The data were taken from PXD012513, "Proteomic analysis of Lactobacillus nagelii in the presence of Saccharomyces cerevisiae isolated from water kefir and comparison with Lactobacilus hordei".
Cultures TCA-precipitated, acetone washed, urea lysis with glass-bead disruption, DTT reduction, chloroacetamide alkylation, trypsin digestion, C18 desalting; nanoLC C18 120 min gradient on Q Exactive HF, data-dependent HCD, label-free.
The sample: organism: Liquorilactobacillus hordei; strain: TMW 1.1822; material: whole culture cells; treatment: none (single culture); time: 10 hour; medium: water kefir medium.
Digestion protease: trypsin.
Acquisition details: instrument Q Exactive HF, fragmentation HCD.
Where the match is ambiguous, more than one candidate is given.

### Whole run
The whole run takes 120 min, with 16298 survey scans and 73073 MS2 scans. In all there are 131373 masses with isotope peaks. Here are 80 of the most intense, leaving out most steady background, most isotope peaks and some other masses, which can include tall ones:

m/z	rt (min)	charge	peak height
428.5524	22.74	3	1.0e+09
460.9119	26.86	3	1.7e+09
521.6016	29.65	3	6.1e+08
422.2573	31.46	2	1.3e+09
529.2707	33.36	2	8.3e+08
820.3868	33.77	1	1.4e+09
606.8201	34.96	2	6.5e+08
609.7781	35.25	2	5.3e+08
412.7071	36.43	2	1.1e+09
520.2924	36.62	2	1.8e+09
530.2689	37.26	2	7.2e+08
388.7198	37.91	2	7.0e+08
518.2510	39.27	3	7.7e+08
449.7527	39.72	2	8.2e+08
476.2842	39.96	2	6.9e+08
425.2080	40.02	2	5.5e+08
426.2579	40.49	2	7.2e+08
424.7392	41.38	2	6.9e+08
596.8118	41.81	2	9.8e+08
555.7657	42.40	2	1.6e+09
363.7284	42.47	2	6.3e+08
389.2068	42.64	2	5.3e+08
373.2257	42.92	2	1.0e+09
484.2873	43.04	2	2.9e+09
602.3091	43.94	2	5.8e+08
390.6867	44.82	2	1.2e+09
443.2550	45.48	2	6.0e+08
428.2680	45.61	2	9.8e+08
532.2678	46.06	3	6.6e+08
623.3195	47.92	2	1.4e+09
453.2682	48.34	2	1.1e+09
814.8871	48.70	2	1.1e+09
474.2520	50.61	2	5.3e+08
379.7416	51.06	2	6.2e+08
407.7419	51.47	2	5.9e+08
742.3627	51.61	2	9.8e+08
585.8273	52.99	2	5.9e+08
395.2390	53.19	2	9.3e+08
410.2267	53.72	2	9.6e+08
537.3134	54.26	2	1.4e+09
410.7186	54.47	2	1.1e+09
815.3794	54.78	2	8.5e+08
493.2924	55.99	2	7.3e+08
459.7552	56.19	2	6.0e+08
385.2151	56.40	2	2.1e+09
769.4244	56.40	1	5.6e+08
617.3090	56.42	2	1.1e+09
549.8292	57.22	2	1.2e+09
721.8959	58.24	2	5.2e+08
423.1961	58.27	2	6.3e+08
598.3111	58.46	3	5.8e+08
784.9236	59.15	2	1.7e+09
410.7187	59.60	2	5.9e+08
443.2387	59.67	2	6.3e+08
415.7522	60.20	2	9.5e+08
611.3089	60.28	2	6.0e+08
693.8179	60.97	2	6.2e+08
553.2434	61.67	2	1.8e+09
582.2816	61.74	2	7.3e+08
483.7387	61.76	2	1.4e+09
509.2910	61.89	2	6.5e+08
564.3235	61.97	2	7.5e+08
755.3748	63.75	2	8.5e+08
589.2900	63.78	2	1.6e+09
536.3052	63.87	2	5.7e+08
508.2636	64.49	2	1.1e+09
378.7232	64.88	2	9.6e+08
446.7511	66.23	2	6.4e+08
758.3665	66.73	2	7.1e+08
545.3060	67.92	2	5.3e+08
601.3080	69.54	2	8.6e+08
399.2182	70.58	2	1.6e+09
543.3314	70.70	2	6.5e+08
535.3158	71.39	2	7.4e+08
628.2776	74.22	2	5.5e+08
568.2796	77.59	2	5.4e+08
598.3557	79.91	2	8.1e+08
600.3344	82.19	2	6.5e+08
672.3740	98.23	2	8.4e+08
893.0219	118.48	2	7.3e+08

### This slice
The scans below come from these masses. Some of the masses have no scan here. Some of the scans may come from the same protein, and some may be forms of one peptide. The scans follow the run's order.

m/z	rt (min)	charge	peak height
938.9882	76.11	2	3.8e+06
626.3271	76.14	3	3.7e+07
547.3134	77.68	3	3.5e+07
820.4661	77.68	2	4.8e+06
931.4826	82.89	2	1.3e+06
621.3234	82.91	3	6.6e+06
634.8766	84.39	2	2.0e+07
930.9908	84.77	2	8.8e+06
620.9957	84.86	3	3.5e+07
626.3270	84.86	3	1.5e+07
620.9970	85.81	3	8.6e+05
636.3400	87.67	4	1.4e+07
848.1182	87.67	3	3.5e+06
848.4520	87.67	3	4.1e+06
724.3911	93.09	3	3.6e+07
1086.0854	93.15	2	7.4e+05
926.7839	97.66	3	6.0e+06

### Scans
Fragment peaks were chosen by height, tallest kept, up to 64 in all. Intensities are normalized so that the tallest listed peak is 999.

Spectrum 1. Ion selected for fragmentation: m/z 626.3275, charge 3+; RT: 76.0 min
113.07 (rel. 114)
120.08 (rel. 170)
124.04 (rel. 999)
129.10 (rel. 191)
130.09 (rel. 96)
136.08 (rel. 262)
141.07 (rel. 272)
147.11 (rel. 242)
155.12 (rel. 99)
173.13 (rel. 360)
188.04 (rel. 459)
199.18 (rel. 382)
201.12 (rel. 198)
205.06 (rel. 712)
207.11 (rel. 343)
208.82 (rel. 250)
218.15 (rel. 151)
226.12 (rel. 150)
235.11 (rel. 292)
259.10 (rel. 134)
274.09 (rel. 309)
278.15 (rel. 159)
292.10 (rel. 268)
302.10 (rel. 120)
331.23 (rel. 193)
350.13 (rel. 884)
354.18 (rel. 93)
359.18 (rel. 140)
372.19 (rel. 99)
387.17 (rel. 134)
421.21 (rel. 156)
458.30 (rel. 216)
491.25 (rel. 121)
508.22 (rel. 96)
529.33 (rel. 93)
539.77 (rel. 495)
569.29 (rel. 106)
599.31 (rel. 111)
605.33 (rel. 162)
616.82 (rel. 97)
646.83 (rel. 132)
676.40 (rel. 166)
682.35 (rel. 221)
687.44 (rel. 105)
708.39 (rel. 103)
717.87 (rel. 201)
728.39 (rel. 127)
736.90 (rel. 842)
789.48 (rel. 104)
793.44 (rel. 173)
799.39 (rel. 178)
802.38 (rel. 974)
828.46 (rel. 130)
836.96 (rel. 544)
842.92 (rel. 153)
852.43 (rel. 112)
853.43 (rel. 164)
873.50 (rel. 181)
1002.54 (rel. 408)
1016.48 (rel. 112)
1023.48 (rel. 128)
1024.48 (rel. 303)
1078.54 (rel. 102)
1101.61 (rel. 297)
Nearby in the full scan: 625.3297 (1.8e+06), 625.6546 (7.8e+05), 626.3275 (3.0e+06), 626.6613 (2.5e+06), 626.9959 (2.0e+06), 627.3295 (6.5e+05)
What each peak is:
736.90  y14²⁺
205.06  b2
836.96  y16²⁺
1002.54  y9
274.09  b3-H2O
1101.61  y10
141.07  b2-CH4SO
292.10  b3
147.11  y1
201.12  y2-NH3
331.23  y3
129.10  y1-H2O
873.50  y8
793.44  y15²⁺
218.15  y2
259.10  int. GNS
387.17  b4-H2O
728.39  y14-NH3²⁺
687.44  y6
708.39  y13²⁺
372.19  int. SIGN
130.09  y1-NH3
Peptide: GM[Oxidation]SIGNSLVEADKIDLAK
Conf.: almost certain
From: Phosphoglycerate kinase (pgk, A0A3Q8C902, Liquorilactobacillus hordei)

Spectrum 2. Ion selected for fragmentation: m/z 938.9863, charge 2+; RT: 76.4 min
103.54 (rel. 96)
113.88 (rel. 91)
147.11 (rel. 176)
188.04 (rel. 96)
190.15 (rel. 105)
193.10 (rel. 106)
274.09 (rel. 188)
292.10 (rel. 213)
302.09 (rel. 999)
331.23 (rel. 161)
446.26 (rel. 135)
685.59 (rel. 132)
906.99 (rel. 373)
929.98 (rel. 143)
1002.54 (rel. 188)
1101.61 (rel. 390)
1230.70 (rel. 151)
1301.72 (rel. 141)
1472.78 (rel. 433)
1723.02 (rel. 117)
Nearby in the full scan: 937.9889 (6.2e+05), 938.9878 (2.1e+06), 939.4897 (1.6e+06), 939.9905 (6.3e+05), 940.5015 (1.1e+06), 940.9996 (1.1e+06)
Same neutral mass as scan 1, in a different charge state and at about the same time. The peaks in common include that scan's b3, y1, y3, y9 and y10.
What each peak is:
1472.78  y14
1101.61  y10
906.99  precursor-CH4SO²⁺
292.10  b3
274.09  b3-H2O
1002.54  y9
147.11  y1
331.23  y3
929.98  precursor-H2O²⁺
1301.72  y12
446.26  y4
Peptide: GM[Oxidation]SIGNSLVEADKIDLAK
Conf.: highly likely
From: Phosphoglycerate kinase (pgk, A0A3Q8C902, Liquorilactobacillus hordei)

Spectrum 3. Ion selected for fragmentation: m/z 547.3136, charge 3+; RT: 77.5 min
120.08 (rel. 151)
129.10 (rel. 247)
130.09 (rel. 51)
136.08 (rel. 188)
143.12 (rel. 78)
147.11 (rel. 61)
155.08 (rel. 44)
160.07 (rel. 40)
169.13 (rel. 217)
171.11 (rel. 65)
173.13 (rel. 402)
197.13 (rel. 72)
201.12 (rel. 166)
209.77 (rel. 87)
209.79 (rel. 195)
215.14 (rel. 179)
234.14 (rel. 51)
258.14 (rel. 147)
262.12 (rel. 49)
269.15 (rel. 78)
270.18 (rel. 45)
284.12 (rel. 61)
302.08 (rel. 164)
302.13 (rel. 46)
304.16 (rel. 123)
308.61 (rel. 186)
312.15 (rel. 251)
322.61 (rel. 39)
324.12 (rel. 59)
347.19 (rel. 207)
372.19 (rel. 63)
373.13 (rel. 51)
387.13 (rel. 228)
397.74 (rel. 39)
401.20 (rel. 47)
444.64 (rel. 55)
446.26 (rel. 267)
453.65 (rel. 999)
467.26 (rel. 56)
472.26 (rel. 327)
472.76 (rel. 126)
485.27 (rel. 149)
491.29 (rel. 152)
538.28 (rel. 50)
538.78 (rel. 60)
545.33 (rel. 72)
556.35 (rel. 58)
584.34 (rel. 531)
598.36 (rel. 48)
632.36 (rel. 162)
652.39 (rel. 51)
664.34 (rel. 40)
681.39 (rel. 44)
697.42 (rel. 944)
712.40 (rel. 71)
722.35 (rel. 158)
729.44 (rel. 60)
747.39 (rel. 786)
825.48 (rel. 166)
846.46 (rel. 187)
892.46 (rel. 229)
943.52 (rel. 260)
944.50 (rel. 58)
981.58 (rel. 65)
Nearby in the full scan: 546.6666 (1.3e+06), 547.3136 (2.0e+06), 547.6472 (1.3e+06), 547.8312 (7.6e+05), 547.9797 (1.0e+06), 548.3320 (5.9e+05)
What each peak is:
697.42  b7
747.39  y7
584.34  b6
472.26  y9²⁺
446.26  y4
943.52  y9
312.15  int. PVD
129.10  y1-H2O
169.13  int. PV-CO
347.19  y3
846.46  y8
632.36  y6
485.27  b5
258.14  y2-H2O
143.12  int. VA-CO
197.13  int. PV
545.33  y5
171.11  int. VA
372.19  b4
147.11  y1
284.12  int. VDS-H2O
556.35  a6
467.26  b5-H2O
130.09  y1-NH3
302.13  int. VDS
270.18  int. VVA
397.74  b8²⁺
Peptide: AGDKLVLPVDSVVAEK
Conf.: almost certain
From: Phosphoglycerate kinase (pgk, A0A3Q8C902, Liquorilactobacillus hordei)

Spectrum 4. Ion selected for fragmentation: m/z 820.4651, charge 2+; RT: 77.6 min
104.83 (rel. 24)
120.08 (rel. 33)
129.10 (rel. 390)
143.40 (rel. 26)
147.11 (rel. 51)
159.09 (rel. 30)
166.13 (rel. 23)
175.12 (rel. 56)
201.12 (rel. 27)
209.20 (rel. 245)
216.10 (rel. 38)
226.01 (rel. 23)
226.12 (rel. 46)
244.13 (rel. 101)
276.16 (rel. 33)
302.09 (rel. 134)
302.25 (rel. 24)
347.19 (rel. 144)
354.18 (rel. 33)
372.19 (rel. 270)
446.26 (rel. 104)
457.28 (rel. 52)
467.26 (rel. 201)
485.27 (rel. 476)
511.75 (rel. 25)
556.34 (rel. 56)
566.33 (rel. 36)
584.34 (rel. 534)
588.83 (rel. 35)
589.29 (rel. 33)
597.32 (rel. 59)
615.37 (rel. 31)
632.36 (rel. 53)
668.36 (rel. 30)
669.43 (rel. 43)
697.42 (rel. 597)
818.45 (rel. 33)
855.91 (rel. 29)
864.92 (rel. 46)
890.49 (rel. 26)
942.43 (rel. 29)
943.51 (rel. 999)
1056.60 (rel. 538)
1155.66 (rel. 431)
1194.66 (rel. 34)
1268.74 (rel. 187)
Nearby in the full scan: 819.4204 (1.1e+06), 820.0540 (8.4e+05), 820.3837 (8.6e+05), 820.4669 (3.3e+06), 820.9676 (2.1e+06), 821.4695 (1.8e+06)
Same neutral mass as scan 3, at another charge and at about the same time. Shared peaks include that scan's b5, b6, b7, y1, y3, y4, y6 and y9.
What each peak is:
943.51  y9
697.42  b7
1056.60  y10
584.34  b6
485.27  b5
1155.66  y11
129.10  y1-H2O
372.19  b4
467.26  b5-H2O
1268.74  y12
347.19  y3
446.26  y4
244.13  int. DK
597.32  int. PVDSVV
556.34  a6
632.36  y6
457.28  a5
147.11  y1
669.43  a7
216.10  a3
566.33  b6-H2O
588.83  b12-H2O²⁺
354.18  b4-H2O
276.16  y2
Peptide: AGDKLVLPVDSVVAEK
Conf.: almost certain
From: Phosphoglycerate kinase (pgk, A0A3Q8C902, Liquorilactobacillus hordei)

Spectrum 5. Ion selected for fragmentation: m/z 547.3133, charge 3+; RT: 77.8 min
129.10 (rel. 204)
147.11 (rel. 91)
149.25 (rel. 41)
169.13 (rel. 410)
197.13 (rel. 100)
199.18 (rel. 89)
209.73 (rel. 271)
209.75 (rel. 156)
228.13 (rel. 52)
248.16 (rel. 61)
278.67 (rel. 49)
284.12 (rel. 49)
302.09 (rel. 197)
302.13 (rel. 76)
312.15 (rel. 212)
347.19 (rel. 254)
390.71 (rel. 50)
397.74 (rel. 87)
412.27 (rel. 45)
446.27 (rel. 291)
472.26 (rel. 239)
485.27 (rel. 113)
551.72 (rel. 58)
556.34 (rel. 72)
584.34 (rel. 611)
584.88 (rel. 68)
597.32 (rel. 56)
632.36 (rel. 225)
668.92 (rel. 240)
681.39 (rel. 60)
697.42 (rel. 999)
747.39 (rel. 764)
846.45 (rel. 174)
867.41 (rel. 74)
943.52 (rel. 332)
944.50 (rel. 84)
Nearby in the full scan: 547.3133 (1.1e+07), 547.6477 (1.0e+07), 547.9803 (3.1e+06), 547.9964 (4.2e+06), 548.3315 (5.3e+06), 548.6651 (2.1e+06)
Same precursor as scan 3 and at about the same time. Recurring here: scan 3's y1, y3, y4, y6, y7, y8, y9 and y9²⁺.
What each peak is:
697.42  b7
747.39  y7
584.34  b6
169.13  int. PV-CO
943.52  y9
446.27  y4
347.19  y3
472.26  y9²⁺
632.36  y6
312.15  int. PVD
129.10  y1-H2O
846.45  y8
485.27  b5
197.13  int. PV
147.11  y1
397.74  b8²⁺
302.13  int. VDS
556.34  a6
284.12  int. VDS-H2O
Peptide: AGDKLVLPVDSVVAEK
Conf.: almost certain
From: Phosphoglycerate kinase (pgk, A0A3Q8C902, Liquorilactobacillus hordei)

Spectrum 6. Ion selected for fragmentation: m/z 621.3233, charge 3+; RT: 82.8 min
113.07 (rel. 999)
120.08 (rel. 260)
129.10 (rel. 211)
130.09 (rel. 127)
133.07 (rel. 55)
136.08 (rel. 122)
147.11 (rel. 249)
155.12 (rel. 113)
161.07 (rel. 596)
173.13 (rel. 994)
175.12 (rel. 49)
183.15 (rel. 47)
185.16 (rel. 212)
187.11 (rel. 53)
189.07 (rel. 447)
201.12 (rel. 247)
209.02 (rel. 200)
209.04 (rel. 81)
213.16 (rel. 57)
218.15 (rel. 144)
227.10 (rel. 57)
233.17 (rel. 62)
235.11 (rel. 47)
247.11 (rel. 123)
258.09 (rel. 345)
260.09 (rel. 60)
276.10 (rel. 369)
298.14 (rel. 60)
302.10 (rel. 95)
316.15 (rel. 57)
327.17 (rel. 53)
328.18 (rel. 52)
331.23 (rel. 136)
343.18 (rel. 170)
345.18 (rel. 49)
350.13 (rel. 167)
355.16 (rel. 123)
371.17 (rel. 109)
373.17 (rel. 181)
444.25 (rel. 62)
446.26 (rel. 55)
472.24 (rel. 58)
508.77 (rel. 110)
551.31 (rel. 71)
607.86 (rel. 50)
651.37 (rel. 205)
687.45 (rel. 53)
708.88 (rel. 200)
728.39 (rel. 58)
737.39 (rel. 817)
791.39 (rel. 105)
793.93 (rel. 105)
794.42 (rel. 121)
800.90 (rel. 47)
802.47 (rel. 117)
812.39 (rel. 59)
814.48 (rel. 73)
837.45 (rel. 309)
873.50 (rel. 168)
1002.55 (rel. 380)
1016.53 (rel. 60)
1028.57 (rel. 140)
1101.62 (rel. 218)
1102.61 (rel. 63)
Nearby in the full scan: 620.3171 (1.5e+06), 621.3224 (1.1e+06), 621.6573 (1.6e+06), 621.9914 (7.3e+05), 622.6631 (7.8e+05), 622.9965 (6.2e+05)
Compared with scan 2, this peptide measures about 15.01 Da lighter. Shared peaks include that scan's y1, y3, y4, y9 and y10.
What each peak is:
737.39  y14²⁺
161.07  a2
189.07  b2
1002.55  y9
276.10  b3
258.09  b3-H2O
837.45  y16²⁺
147.11  y1
201.12  y2-NH3
1101.62  y10
185.16  int. LV-CO
129.10  y1-H2O
651.37  y12²⁺
708.88  y13²⁺
373.17  int. SIGN[Deamidated]
873.50  y8
218.15  y2
331.23  y3
130.09  y1-NH3
802.47  y7
371.17  b4-H2O
793.93  y15²⁺
551.31  y10²⁺
260.09  int. GN[Deamidated]S
298.14  int. N[Deamidated]SL-H2O
472.24  int. DKID
728.39  y14-H2O²⁺
316.15  int. N[Deamidated]SL
213.16  int. LV
446.26  y4
687.45  y6
607.86  y11²⁺
Peptide: GMSIGN[Deamidated]SLVEADKIDLAK
Conf.: almost certain
From: Phosphoglycerate kinase (pgk, A0A3Q8C902, Liquorilactobacillus hordei)

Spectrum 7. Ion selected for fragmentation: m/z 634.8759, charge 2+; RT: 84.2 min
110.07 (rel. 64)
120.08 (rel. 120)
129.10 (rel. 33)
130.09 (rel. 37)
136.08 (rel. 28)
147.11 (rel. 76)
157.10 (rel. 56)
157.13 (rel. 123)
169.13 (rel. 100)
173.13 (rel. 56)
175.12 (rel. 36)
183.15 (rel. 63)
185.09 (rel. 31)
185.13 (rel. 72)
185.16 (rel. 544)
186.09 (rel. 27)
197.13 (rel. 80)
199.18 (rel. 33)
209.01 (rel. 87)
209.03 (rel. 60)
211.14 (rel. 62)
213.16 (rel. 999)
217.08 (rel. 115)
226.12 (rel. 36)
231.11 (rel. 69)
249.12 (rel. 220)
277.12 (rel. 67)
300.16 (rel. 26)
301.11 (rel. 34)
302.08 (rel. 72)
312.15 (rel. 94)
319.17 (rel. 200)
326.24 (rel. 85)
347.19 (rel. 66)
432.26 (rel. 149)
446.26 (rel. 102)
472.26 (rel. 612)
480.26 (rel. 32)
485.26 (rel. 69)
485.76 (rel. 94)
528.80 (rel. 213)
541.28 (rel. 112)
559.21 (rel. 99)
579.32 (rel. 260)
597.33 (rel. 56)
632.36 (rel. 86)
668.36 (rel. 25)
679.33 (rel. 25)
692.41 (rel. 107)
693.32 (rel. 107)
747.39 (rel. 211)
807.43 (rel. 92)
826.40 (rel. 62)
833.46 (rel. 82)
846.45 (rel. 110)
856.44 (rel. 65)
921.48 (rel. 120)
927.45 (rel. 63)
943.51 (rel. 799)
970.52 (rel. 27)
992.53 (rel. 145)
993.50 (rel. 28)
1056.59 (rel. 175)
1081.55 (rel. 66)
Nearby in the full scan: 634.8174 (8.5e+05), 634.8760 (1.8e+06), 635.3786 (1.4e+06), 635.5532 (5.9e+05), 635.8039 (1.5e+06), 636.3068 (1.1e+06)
Relative to scan 4, the neutral mass is about 371.18 Da lighter. Recurring here: that scan's y1, y3, y4, y6, y9 and y10. Shifted by that mass: scan 4's b6 to 213.16 (b2 here), b7 to 326.24 (b3 here).
What each peak is:
213.16  b2
943.51  y9
472.26  y9²⁺
185.16  a2
528.80  y10²⁺
747.39  y7
1056.59  y10
846.45  y8
446.26  y4
169.13  int. PV-CO
312.15  int. PVD
632.36  y6
326.24  b3
197.13  int. PV
147.11  y1
347.19  y3
183.15  int. LP-CO
211.14  int. LP
597.33  int. PVDSVV
130.09  y1-NH3
129.10  y1-H2O
300.16  int. VAE
Peptide: LVLPVDSVVAEK
Conf.: almost certain
From: Phosphoglycerate kinase (pgk, A0A3Q8C902, Liquorilactobacillus hordei)

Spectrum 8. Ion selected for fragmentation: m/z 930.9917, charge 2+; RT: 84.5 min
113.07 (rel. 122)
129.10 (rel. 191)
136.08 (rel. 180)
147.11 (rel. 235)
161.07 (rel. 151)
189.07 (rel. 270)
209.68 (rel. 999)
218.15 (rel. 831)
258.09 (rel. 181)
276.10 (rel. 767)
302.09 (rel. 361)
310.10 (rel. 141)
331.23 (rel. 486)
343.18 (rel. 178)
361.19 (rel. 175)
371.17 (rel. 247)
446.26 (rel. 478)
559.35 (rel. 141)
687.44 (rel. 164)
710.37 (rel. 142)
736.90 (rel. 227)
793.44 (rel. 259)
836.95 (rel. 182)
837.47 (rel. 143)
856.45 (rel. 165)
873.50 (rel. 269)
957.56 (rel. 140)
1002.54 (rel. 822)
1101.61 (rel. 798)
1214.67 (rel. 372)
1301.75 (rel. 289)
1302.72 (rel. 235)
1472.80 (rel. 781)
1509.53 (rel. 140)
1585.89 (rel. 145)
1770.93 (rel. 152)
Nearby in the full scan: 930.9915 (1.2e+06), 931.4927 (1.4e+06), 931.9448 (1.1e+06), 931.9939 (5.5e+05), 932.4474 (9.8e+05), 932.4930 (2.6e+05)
Relative to scan 6, this peptide measures about 0.98 Da lighter. The peaks in common include that scan's y1, y2, y3, y4, y6, y8, y9 and y10. Shifted by that mass, divided by the ion's charge: scan 6's y14²⁺ to 736.90, y15²⁺ to 793.44.
What each peak is:
218.15  y2
1002.54  y9
1101.61  y10
1472.80  y14
276.10  b3
331.23  y3
446.26  y4
1301.75  y12
189.07  b2
873.50  y8
793.44  y15²⁺
371.17  b4-H2O
147.11  y1
736.90  y14²⁺
129.10  y1-H2O
258.09  b3-H2O
687.44  y6
161.07  a2
1585.89  y15
559.35  y5
Peptide: GMSIGNSLVEADKIDLAK
Conf.: almost certain
From: Phosphoglycerate kinase (pgk, A0A3Q8C902, Liquorilactobacillus hordei)

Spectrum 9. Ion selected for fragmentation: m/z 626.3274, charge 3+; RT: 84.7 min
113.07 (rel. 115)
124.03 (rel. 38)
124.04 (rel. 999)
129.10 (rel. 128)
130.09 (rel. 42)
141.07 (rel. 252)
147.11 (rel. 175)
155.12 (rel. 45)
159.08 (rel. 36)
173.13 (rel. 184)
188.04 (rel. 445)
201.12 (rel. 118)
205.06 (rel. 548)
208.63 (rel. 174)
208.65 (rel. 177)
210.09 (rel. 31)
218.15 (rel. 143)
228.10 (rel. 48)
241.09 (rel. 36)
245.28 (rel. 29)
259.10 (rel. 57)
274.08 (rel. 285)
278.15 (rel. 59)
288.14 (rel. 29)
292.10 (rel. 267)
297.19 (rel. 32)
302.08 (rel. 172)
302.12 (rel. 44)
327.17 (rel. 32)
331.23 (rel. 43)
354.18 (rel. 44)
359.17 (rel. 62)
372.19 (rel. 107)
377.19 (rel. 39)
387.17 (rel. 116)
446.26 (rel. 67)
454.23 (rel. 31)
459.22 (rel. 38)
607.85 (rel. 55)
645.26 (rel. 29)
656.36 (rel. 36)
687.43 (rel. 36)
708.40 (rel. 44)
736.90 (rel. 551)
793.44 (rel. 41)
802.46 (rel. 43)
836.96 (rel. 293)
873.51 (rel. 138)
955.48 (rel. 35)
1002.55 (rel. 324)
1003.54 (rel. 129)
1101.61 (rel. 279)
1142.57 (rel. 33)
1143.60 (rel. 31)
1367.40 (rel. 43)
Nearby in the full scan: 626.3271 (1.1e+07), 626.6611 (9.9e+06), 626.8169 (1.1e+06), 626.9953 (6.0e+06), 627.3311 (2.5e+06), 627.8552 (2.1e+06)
The same precursor as scan 1, but 9 min later. Recurring here: that scan's y6, y8, y9, y10, y13²⁺, y14²⁺, y15²⁺ and y16²⁺.
What each peak is:
736.90  y14²⁺
205.06  b2
1002.55  y9
836.96  y16²⁺
274.08  b3-H2O
1101.61  y10
292.10  b3
141.07  b2-CH4SO
147.11  y1
218.15  y2
873.51  y8
129.10  y1-H2O
201.12  y2-NH3
387.17  b4-H2O
372.19  int. SIGN
446.26  y4
259.10  int. GNS
607.85  y11²⁺
228.10  b3-CH4SO
708.40  y13²⁺
802.46  y7
331.23  y3
130.09  y1-NH3
793.44  y15²⁺
241.09  int. GNS-H2O
687.43  y6
645.26  b7-H2O
Peptide: GM[Oxidation]SIGNSLVEADKIDLAK
Conf.: almost certain
From: Phosphoglycerate kinase (pgk, A0A3Q8C902, Liquorilactobacillus hordei)

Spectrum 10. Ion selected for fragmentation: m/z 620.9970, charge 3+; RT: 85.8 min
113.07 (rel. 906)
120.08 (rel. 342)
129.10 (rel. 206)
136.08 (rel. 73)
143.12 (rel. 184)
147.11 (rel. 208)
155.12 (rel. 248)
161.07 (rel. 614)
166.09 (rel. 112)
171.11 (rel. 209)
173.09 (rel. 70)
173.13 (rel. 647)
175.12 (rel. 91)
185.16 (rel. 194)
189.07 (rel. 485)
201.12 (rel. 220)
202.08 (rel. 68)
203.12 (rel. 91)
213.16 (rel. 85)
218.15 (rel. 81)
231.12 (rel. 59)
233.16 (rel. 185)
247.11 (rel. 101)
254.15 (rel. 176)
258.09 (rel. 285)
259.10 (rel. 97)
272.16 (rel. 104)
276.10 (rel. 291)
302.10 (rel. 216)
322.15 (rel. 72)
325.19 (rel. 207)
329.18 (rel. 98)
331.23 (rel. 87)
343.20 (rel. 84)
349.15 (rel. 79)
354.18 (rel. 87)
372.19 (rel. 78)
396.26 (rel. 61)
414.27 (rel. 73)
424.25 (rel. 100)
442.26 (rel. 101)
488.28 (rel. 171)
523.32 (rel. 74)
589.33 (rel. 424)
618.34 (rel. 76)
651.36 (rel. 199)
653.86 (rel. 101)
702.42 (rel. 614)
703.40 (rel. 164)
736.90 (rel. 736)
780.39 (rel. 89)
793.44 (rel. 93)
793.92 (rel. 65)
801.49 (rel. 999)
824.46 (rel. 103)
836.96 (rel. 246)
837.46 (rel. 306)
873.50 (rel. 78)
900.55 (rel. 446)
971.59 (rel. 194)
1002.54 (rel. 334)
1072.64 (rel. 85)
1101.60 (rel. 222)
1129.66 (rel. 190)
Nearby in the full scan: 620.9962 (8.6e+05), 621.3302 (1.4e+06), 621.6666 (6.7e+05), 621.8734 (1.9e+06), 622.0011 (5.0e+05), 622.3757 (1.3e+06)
Same neutral mass as scan 8, in a different charge state. Recurring here: scan 8's y1, y2, y3, y8, y9, y10, y14²⁺ and y15²⁺.
What each peak is:
736.90  y14²⁺
161.07  a2
189.07  b2
1002.54  y9
837.46  y16²⁺ iso1
276.10  b3
258.09  b3-H2O
836.96  y16²⁺
1101.60  y10
201.12  y2-NH3
147.11  y1
129.10  y1-H2O
651.36  y12²⁺
259.10  int. GNS
793.44  y15²⁺
331.23  y3
218.15  y2
873.50  y8
372.19  int. SIGN
Peptide: GMSIGNSLVEADKIDLAK
Conf.: almost certain
From: Phosphoglycerate kinase (pgk, A0A3Q8C902, Liquorilactobacillus hordei)
Probable second peptide in the scan: IGTAVVLTAIER [z=2] - b2 171.11, y1 175.12, b3 272.16, b4 343.20, b5 442.26, y4 488.28, y5 589.33, y6 702.42, y7 801.49, y8 900.55, y9 971.59, y11 1129.66

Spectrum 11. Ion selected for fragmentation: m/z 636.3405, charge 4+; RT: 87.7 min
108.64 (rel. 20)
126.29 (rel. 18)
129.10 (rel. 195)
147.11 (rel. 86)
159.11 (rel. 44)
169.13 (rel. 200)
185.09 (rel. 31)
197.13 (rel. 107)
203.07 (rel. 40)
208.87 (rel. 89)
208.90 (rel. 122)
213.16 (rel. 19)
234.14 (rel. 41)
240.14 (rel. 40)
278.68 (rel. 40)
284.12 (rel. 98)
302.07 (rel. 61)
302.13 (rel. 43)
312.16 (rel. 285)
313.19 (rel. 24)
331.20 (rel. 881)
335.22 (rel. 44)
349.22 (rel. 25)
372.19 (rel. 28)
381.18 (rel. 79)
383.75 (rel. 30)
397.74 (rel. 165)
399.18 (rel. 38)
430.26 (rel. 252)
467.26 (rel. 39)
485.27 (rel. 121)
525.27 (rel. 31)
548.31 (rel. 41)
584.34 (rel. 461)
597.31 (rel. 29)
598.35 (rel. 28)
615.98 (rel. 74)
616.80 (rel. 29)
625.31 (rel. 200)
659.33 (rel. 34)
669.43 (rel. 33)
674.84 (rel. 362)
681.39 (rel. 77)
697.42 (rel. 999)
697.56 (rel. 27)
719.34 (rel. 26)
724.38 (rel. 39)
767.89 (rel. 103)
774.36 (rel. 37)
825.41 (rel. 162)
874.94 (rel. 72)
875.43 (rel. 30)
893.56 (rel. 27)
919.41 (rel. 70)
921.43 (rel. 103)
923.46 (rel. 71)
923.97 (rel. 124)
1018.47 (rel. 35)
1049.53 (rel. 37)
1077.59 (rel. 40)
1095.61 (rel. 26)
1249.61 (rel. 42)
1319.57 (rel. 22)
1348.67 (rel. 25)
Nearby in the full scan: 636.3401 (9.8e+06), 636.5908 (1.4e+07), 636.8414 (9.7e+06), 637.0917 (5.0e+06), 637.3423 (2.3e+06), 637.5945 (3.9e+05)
Against scan 3, the neutral mass is about 902.41 Da heavier. The peaks in common include scan 3's b4, b5, b6, b7, b8²⁺ and y1. Moved by the same mass, divided by the ion's charge: scan 3's y3 to 1249.61 (y11 here), y4 to 1348.67 (y12 here), y9²⁺ to 923.46 (y17²⁺ here).
What each peak is:
697.42  b7
331.20  y3
584.34  b6
674.84  y12²⁺
312.16  int. PVD
430.26  y4
169.13  int. PV-CO
625.31  y11²⁺
129.10  y1-H2O
397.74  b8²⁺
825.41  y15²⁺
923.97  y17²⁺ iso1
485.27  b5
197.13  int. PV
767.89  y14²⁺
921.43  y8
284.12  int. VDS-H2O
147.11  y1
615.98  y17³⁺
874.94  y16²⁺
923.46  y17²⁺
302.13  int. VDS
1249.61  y11
234.14  y2
548.31  b11²⁺
203.07  int. DS
1077.59  b11-H2O
467.26  b5-H2O
724.38  y13²⁺
399.18  int. PVDS
774.36  y7
1049.53  y9
659.33  y6
669.43  a7
185.09  int. PS
525.27  y9²⁺
616.80  y11-NH3²⁺
372.19  b4
1095.61  b11
349.22  b7²⁺
1348.67  y12
313.19  y3-H2O
213.16  int. LV
Peptide: AGDKLVLPVDSVVAEKFDNDVPSK
Conf.: almost certain
From: Phosphoglycerate kinase (pgk, A0A3Q8C902, Liquorilactobacillus hordei)

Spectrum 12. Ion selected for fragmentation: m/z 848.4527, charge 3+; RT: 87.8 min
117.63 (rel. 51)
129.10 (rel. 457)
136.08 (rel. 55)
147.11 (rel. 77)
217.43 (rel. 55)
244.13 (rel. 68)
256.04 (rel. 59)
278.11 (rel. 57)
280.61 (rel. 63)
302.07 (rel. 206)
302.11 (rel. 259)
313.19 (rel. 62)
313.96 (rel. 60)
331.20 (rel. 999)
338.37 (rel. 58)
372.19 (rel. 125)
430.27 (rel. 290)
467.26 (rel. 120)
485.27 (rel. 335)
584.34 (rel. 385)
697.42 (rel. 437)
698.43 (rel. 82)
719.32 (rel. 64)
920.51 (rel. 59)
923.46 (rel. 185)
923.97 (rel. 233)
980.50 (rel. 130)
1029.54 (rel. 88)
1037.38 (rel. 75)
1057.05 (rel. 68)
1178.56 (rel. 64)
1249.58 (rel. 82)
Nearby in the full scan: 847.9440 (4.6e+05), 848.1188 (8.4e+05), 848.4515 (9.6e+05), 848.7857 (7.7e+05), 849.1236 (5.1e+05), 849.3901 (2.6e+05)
What each peak is:
331.20  y3
129.10  y1-H2O
697.42  b7
584.34  b6
485.27  b5
430.27  y4
923.46  y17²⁺
372.19  b4
467.26  b5-H2O
1029.54  y19²⁺
147.11  y1
244.13  int. DK
1057.05  b20²⁺
1178.56  y10
313.19  y3-H2O
Peptide: AGDKLVLPVDSVVAEKFDNDVPSK picked at isotope +1
Conf.: highly likely
From: Phosphoglycerate kinase (pgk, A0A3Q8C902, Liquorilactobacillus hordei)

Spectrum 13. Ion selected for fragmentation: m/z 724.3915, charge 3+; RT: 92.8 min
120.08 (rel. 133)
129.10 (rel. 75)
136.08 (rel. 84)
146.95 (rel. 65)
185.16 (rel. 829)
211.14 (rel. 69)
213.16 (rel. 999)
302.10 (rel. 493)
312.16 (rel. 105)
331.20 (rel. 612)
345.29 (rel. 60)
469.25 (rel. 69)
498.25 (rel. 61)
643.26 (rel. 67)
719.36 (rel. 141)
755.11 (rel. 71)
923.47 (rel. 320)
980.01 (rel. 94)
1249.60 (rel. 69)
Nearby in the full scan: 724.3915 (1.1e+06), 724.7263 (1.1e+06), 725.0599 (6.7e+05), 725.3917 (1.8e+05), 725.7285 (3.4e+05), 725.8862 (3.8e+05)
Against scan 11, the neutral mass is about 371.18 Da lighter. Shared peaks include that scan's y3, y11 and y17²⁺. Shifted by that mass: that scan's b6 to 213.16 (b2 here).
What each peak is:
213.16  b2
185.16  a2
331.20  y3
923.47  y17²⁺
120.08  Imm-F
312.16  int. PVD
980.01  y18²⁺
129.10  y1-H2O
211.14  int. LP
1249.60  y11
Peptide: LVLPVDSVVAEKFDNDVPSK
Conf.: about even
From: Phosphoglycerate kinase (pgk, A0A3Q8C902, Liquorilactobacillus hordei), if the peptide is right

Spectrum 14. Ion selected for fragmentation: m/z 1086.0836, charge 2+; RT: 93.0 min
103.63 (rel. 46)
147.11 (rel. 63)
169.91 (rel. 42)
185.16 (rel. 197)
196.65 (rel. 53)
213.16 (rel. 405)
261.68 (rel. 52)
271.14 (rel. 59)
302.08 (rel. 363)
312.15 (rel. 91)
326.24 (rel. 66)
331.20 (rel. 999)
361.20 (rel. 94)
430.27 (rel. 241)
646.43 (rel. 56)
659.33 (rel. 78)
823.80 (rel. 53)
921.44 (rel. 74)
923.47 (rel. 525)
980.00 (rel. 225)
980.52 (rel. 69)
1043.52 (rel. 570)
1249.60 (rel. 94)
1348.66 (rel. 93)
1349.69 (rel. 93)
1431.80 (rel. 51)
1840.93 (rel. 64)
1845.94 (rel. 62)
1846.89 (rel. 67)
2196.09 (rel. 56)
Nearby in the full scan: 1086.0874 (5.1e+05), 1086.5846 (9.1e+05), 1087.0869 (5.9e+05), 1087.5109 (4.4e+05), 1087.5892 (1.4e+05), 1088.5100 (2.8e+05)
Compared with scan 11, the neutral mass is about 371.18 Da lighter. The peaks in common include scan 11's y1, y3, y4, y6, y8, y11, y12 and y17²⁺. Moved by the same mass: that scan's b6 to 213.16 (b2 here), b7 to 326.24 (b3 here).
What each peak is:
331.20  y3
923.47  y17²⁺
213.16  b2
430.27  y4
980.00  y18²⁺
185.16  a2
1249.60  y11
1348.66  y12
312.15  int. PVD
659.33  y6
921.44  y8
326.24  b3
147.11  y1
1845.94  y17
Peptide: LVLPVDSVVAEKFDNDVPSK
Conf.: highly likely
From: Phosphoglycerate kinase (pgk, A0A3Q8C902, Liquorilactobacillus hordei)

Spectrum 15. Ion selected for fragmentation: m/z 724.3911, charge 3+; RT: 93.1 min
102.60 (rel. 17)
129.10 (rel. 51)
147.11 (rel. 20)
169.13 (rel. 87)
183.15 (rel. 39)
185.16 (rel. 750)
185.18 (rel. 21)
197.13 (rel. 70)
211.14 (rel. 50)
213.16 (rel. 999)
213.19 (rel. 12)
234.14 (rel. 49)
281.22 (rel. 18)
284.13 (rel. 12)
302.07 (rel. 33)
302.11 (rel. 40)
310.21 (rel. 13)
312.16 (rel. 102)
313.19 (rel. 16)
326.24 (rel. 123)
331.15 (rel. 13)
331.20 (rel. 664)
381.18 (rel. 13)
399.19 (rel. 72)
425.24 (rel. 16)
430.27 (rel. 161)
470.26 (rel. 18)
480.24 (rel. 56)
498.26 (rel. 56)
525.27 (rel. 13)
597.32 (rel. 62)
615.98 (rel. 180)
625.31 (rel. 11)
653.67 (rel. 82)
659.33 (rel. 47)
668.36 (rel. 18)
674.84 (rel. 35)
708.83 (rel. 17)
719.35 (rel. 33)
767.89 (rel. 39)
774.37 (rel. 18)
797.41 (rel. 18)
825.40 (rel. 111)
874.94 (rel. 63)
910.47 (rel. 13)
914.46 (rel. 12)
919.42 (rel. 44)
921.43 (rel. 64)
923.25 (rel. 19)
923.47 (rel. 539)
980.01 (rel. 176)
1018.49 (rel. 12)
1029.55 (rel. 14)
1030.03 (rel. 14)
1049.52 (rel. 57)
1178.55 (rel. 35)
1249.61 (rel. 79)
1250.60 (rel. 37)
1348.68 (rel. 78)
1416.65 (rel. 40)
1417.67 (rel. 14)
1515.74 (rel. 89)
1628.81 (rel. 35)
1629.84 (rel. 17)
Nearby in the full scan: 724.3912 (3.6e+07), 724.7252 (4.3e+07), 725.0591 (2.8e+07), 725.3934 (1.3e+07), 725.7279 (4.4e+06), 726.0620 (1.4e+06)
Same neutral mass as scan 14, in a different charge state and at about the same time. The peaks in common include that scan's y3, y4, y6, y8, y11, y12, y17²⁺ and y18²⁺.
What each peak is:
213.16  b2
185.16  a2
331.20  y3
923.47  y17²⁺
615.98  y17³⁺
980.01  y18²⁺
430.27  y4
326.24  b3
825.40  y15²⁺
312.16  int. PVD
169.13  int. PV-CO
653.67  y18³⁺
1249.61  y11
1348.68  y12
399.19  int. PVDS
197.13  int. PV
921.43  y8
874.94  y16²⁺
597.32  int. PVDSVV
1049.52  y9
498.26  int. PVDSV
129.10  y1-H2O
211.14  int. LP
234.14  y2
659.33  y6
767.89  y14²⁺
183.15  int. LP-CO
1178.55  y10
674.84  y12²⁺
147.11  y1
774.37  y7
425.24  int. LPVD
313.19  y3-H2O
1029.55  y19²⁺
310.21  int. VLP
525.27  y9²⁺
914.46  y17-H2O²⁺
625.31  y11²⁺
Peptide: LVLPVDSVVAEKFDNDVPSK
Conf.: almost certain
From: Phosphoglycerate kinase (pgk, A0A3Q8C902, Liquorilactobacillus hordei)

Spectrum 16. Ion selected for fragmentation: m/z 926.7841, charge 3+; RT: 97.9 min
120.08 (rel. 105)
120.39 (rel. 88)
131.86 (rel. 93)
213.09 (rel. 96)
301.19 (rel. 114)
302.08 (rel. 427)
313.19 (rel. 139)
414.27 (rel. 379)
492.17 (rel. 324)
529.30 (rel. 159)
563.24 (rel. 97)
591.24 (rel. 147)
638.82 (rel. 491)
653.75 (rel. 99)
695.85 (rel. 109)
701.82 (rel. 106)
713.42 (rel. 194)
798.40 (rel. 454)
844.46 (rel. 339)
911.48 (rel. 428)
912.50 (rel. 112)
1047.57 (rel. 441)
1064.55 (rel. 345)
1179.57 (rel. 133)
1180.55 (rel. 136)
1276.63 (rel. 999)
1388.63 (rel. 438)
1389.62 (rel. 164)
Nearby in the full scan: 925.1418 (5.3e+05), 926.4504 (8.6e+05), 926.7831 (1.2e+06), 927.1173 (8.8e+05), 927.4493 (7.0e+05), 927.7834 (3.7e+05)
What each peak is:
1276.63  y12
638.82  y12²⁺
1388.63  b13
414.27  y4
1064.55  y10
844.46  y8
492.17  b4
713.42  y7
529.30  y5
591.24  b5
313.19  y6-NH3²⁺
1179.57  y11
301.19  y3
120.08  Imm-F
213.09  int. PD
Peptide: FDNDVPSKVVDGDIPDGYMALDIGPK picked at isotope +1
Conf.: highly likely
From: Phosphoglycerate kinase (pgk, A0A3Q8C902, Liquorilactobacillus hordei)

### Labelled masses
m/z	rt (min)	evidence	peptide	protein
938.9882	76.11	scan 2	GM[Oxidation]SIGNSLVEADKIDLAK	pgk
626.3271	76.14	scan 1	GM[Oxidation]SIGNSLVEADKIDLAK	pgk
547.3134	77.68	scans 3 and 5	AGDKLVLPVDSVVAEK	pgk
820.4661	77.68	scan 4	AGDKLVLPVDSVVAEK	pgk
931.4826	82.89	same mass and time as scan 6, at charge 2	GMSIGN[Deamidated]SLVEADKIDLAK	pgk
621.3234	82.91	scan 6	GMSIGN[Deamidated]SLVEADKIDLAK	pgk
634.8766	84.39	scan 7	LVLPVDSVVAEK	pgk
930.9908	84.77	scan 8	GMSIGNSLVEADKIDLAK	pgk
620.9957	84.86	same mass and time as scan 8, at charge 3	GMSIGNSLVEADKIDLAK	pgk
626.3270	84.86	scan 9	GM[Oxidation]SIGNSLVEADKIDLAK	pgk
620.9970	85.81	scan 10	GMSIGNSLVEADKIDLAK	pgk
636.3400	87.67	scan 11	AGDKLVLPVDSVVAEKFDNDVPSK	pgk
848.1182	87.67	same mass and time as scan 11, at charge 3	AGDKLVLPVDSVVAEKFDNDVPSK	pgk
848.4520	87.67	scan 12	AGDKLVLPVDSVVAEKFDNDVPSK picked at isotope +1	pgk
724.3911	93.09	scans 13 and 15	LVLPVDSVVAEKFDNDVPSK	pgk
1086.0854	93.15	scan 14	LVLPVDSVVAEKFDNDVPSK	pgk
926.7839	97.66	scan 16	FDNDVPSKVVDGDIPDGYMALDIGPK picked at isotope +1	pgk

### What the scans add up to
- Scans 1, 2, 3, 4, 5, 6, 7, 8, 9, 10, 11, 12, 14, 15 and 16: 6 peptides of Phosphoglycerate kinase (pgk, A0A3Q8C902, Liquorilactobacillus hordei). These scans cover residues 236-253 and 259-300 of its 396 residues. Scan 13 may belong here too.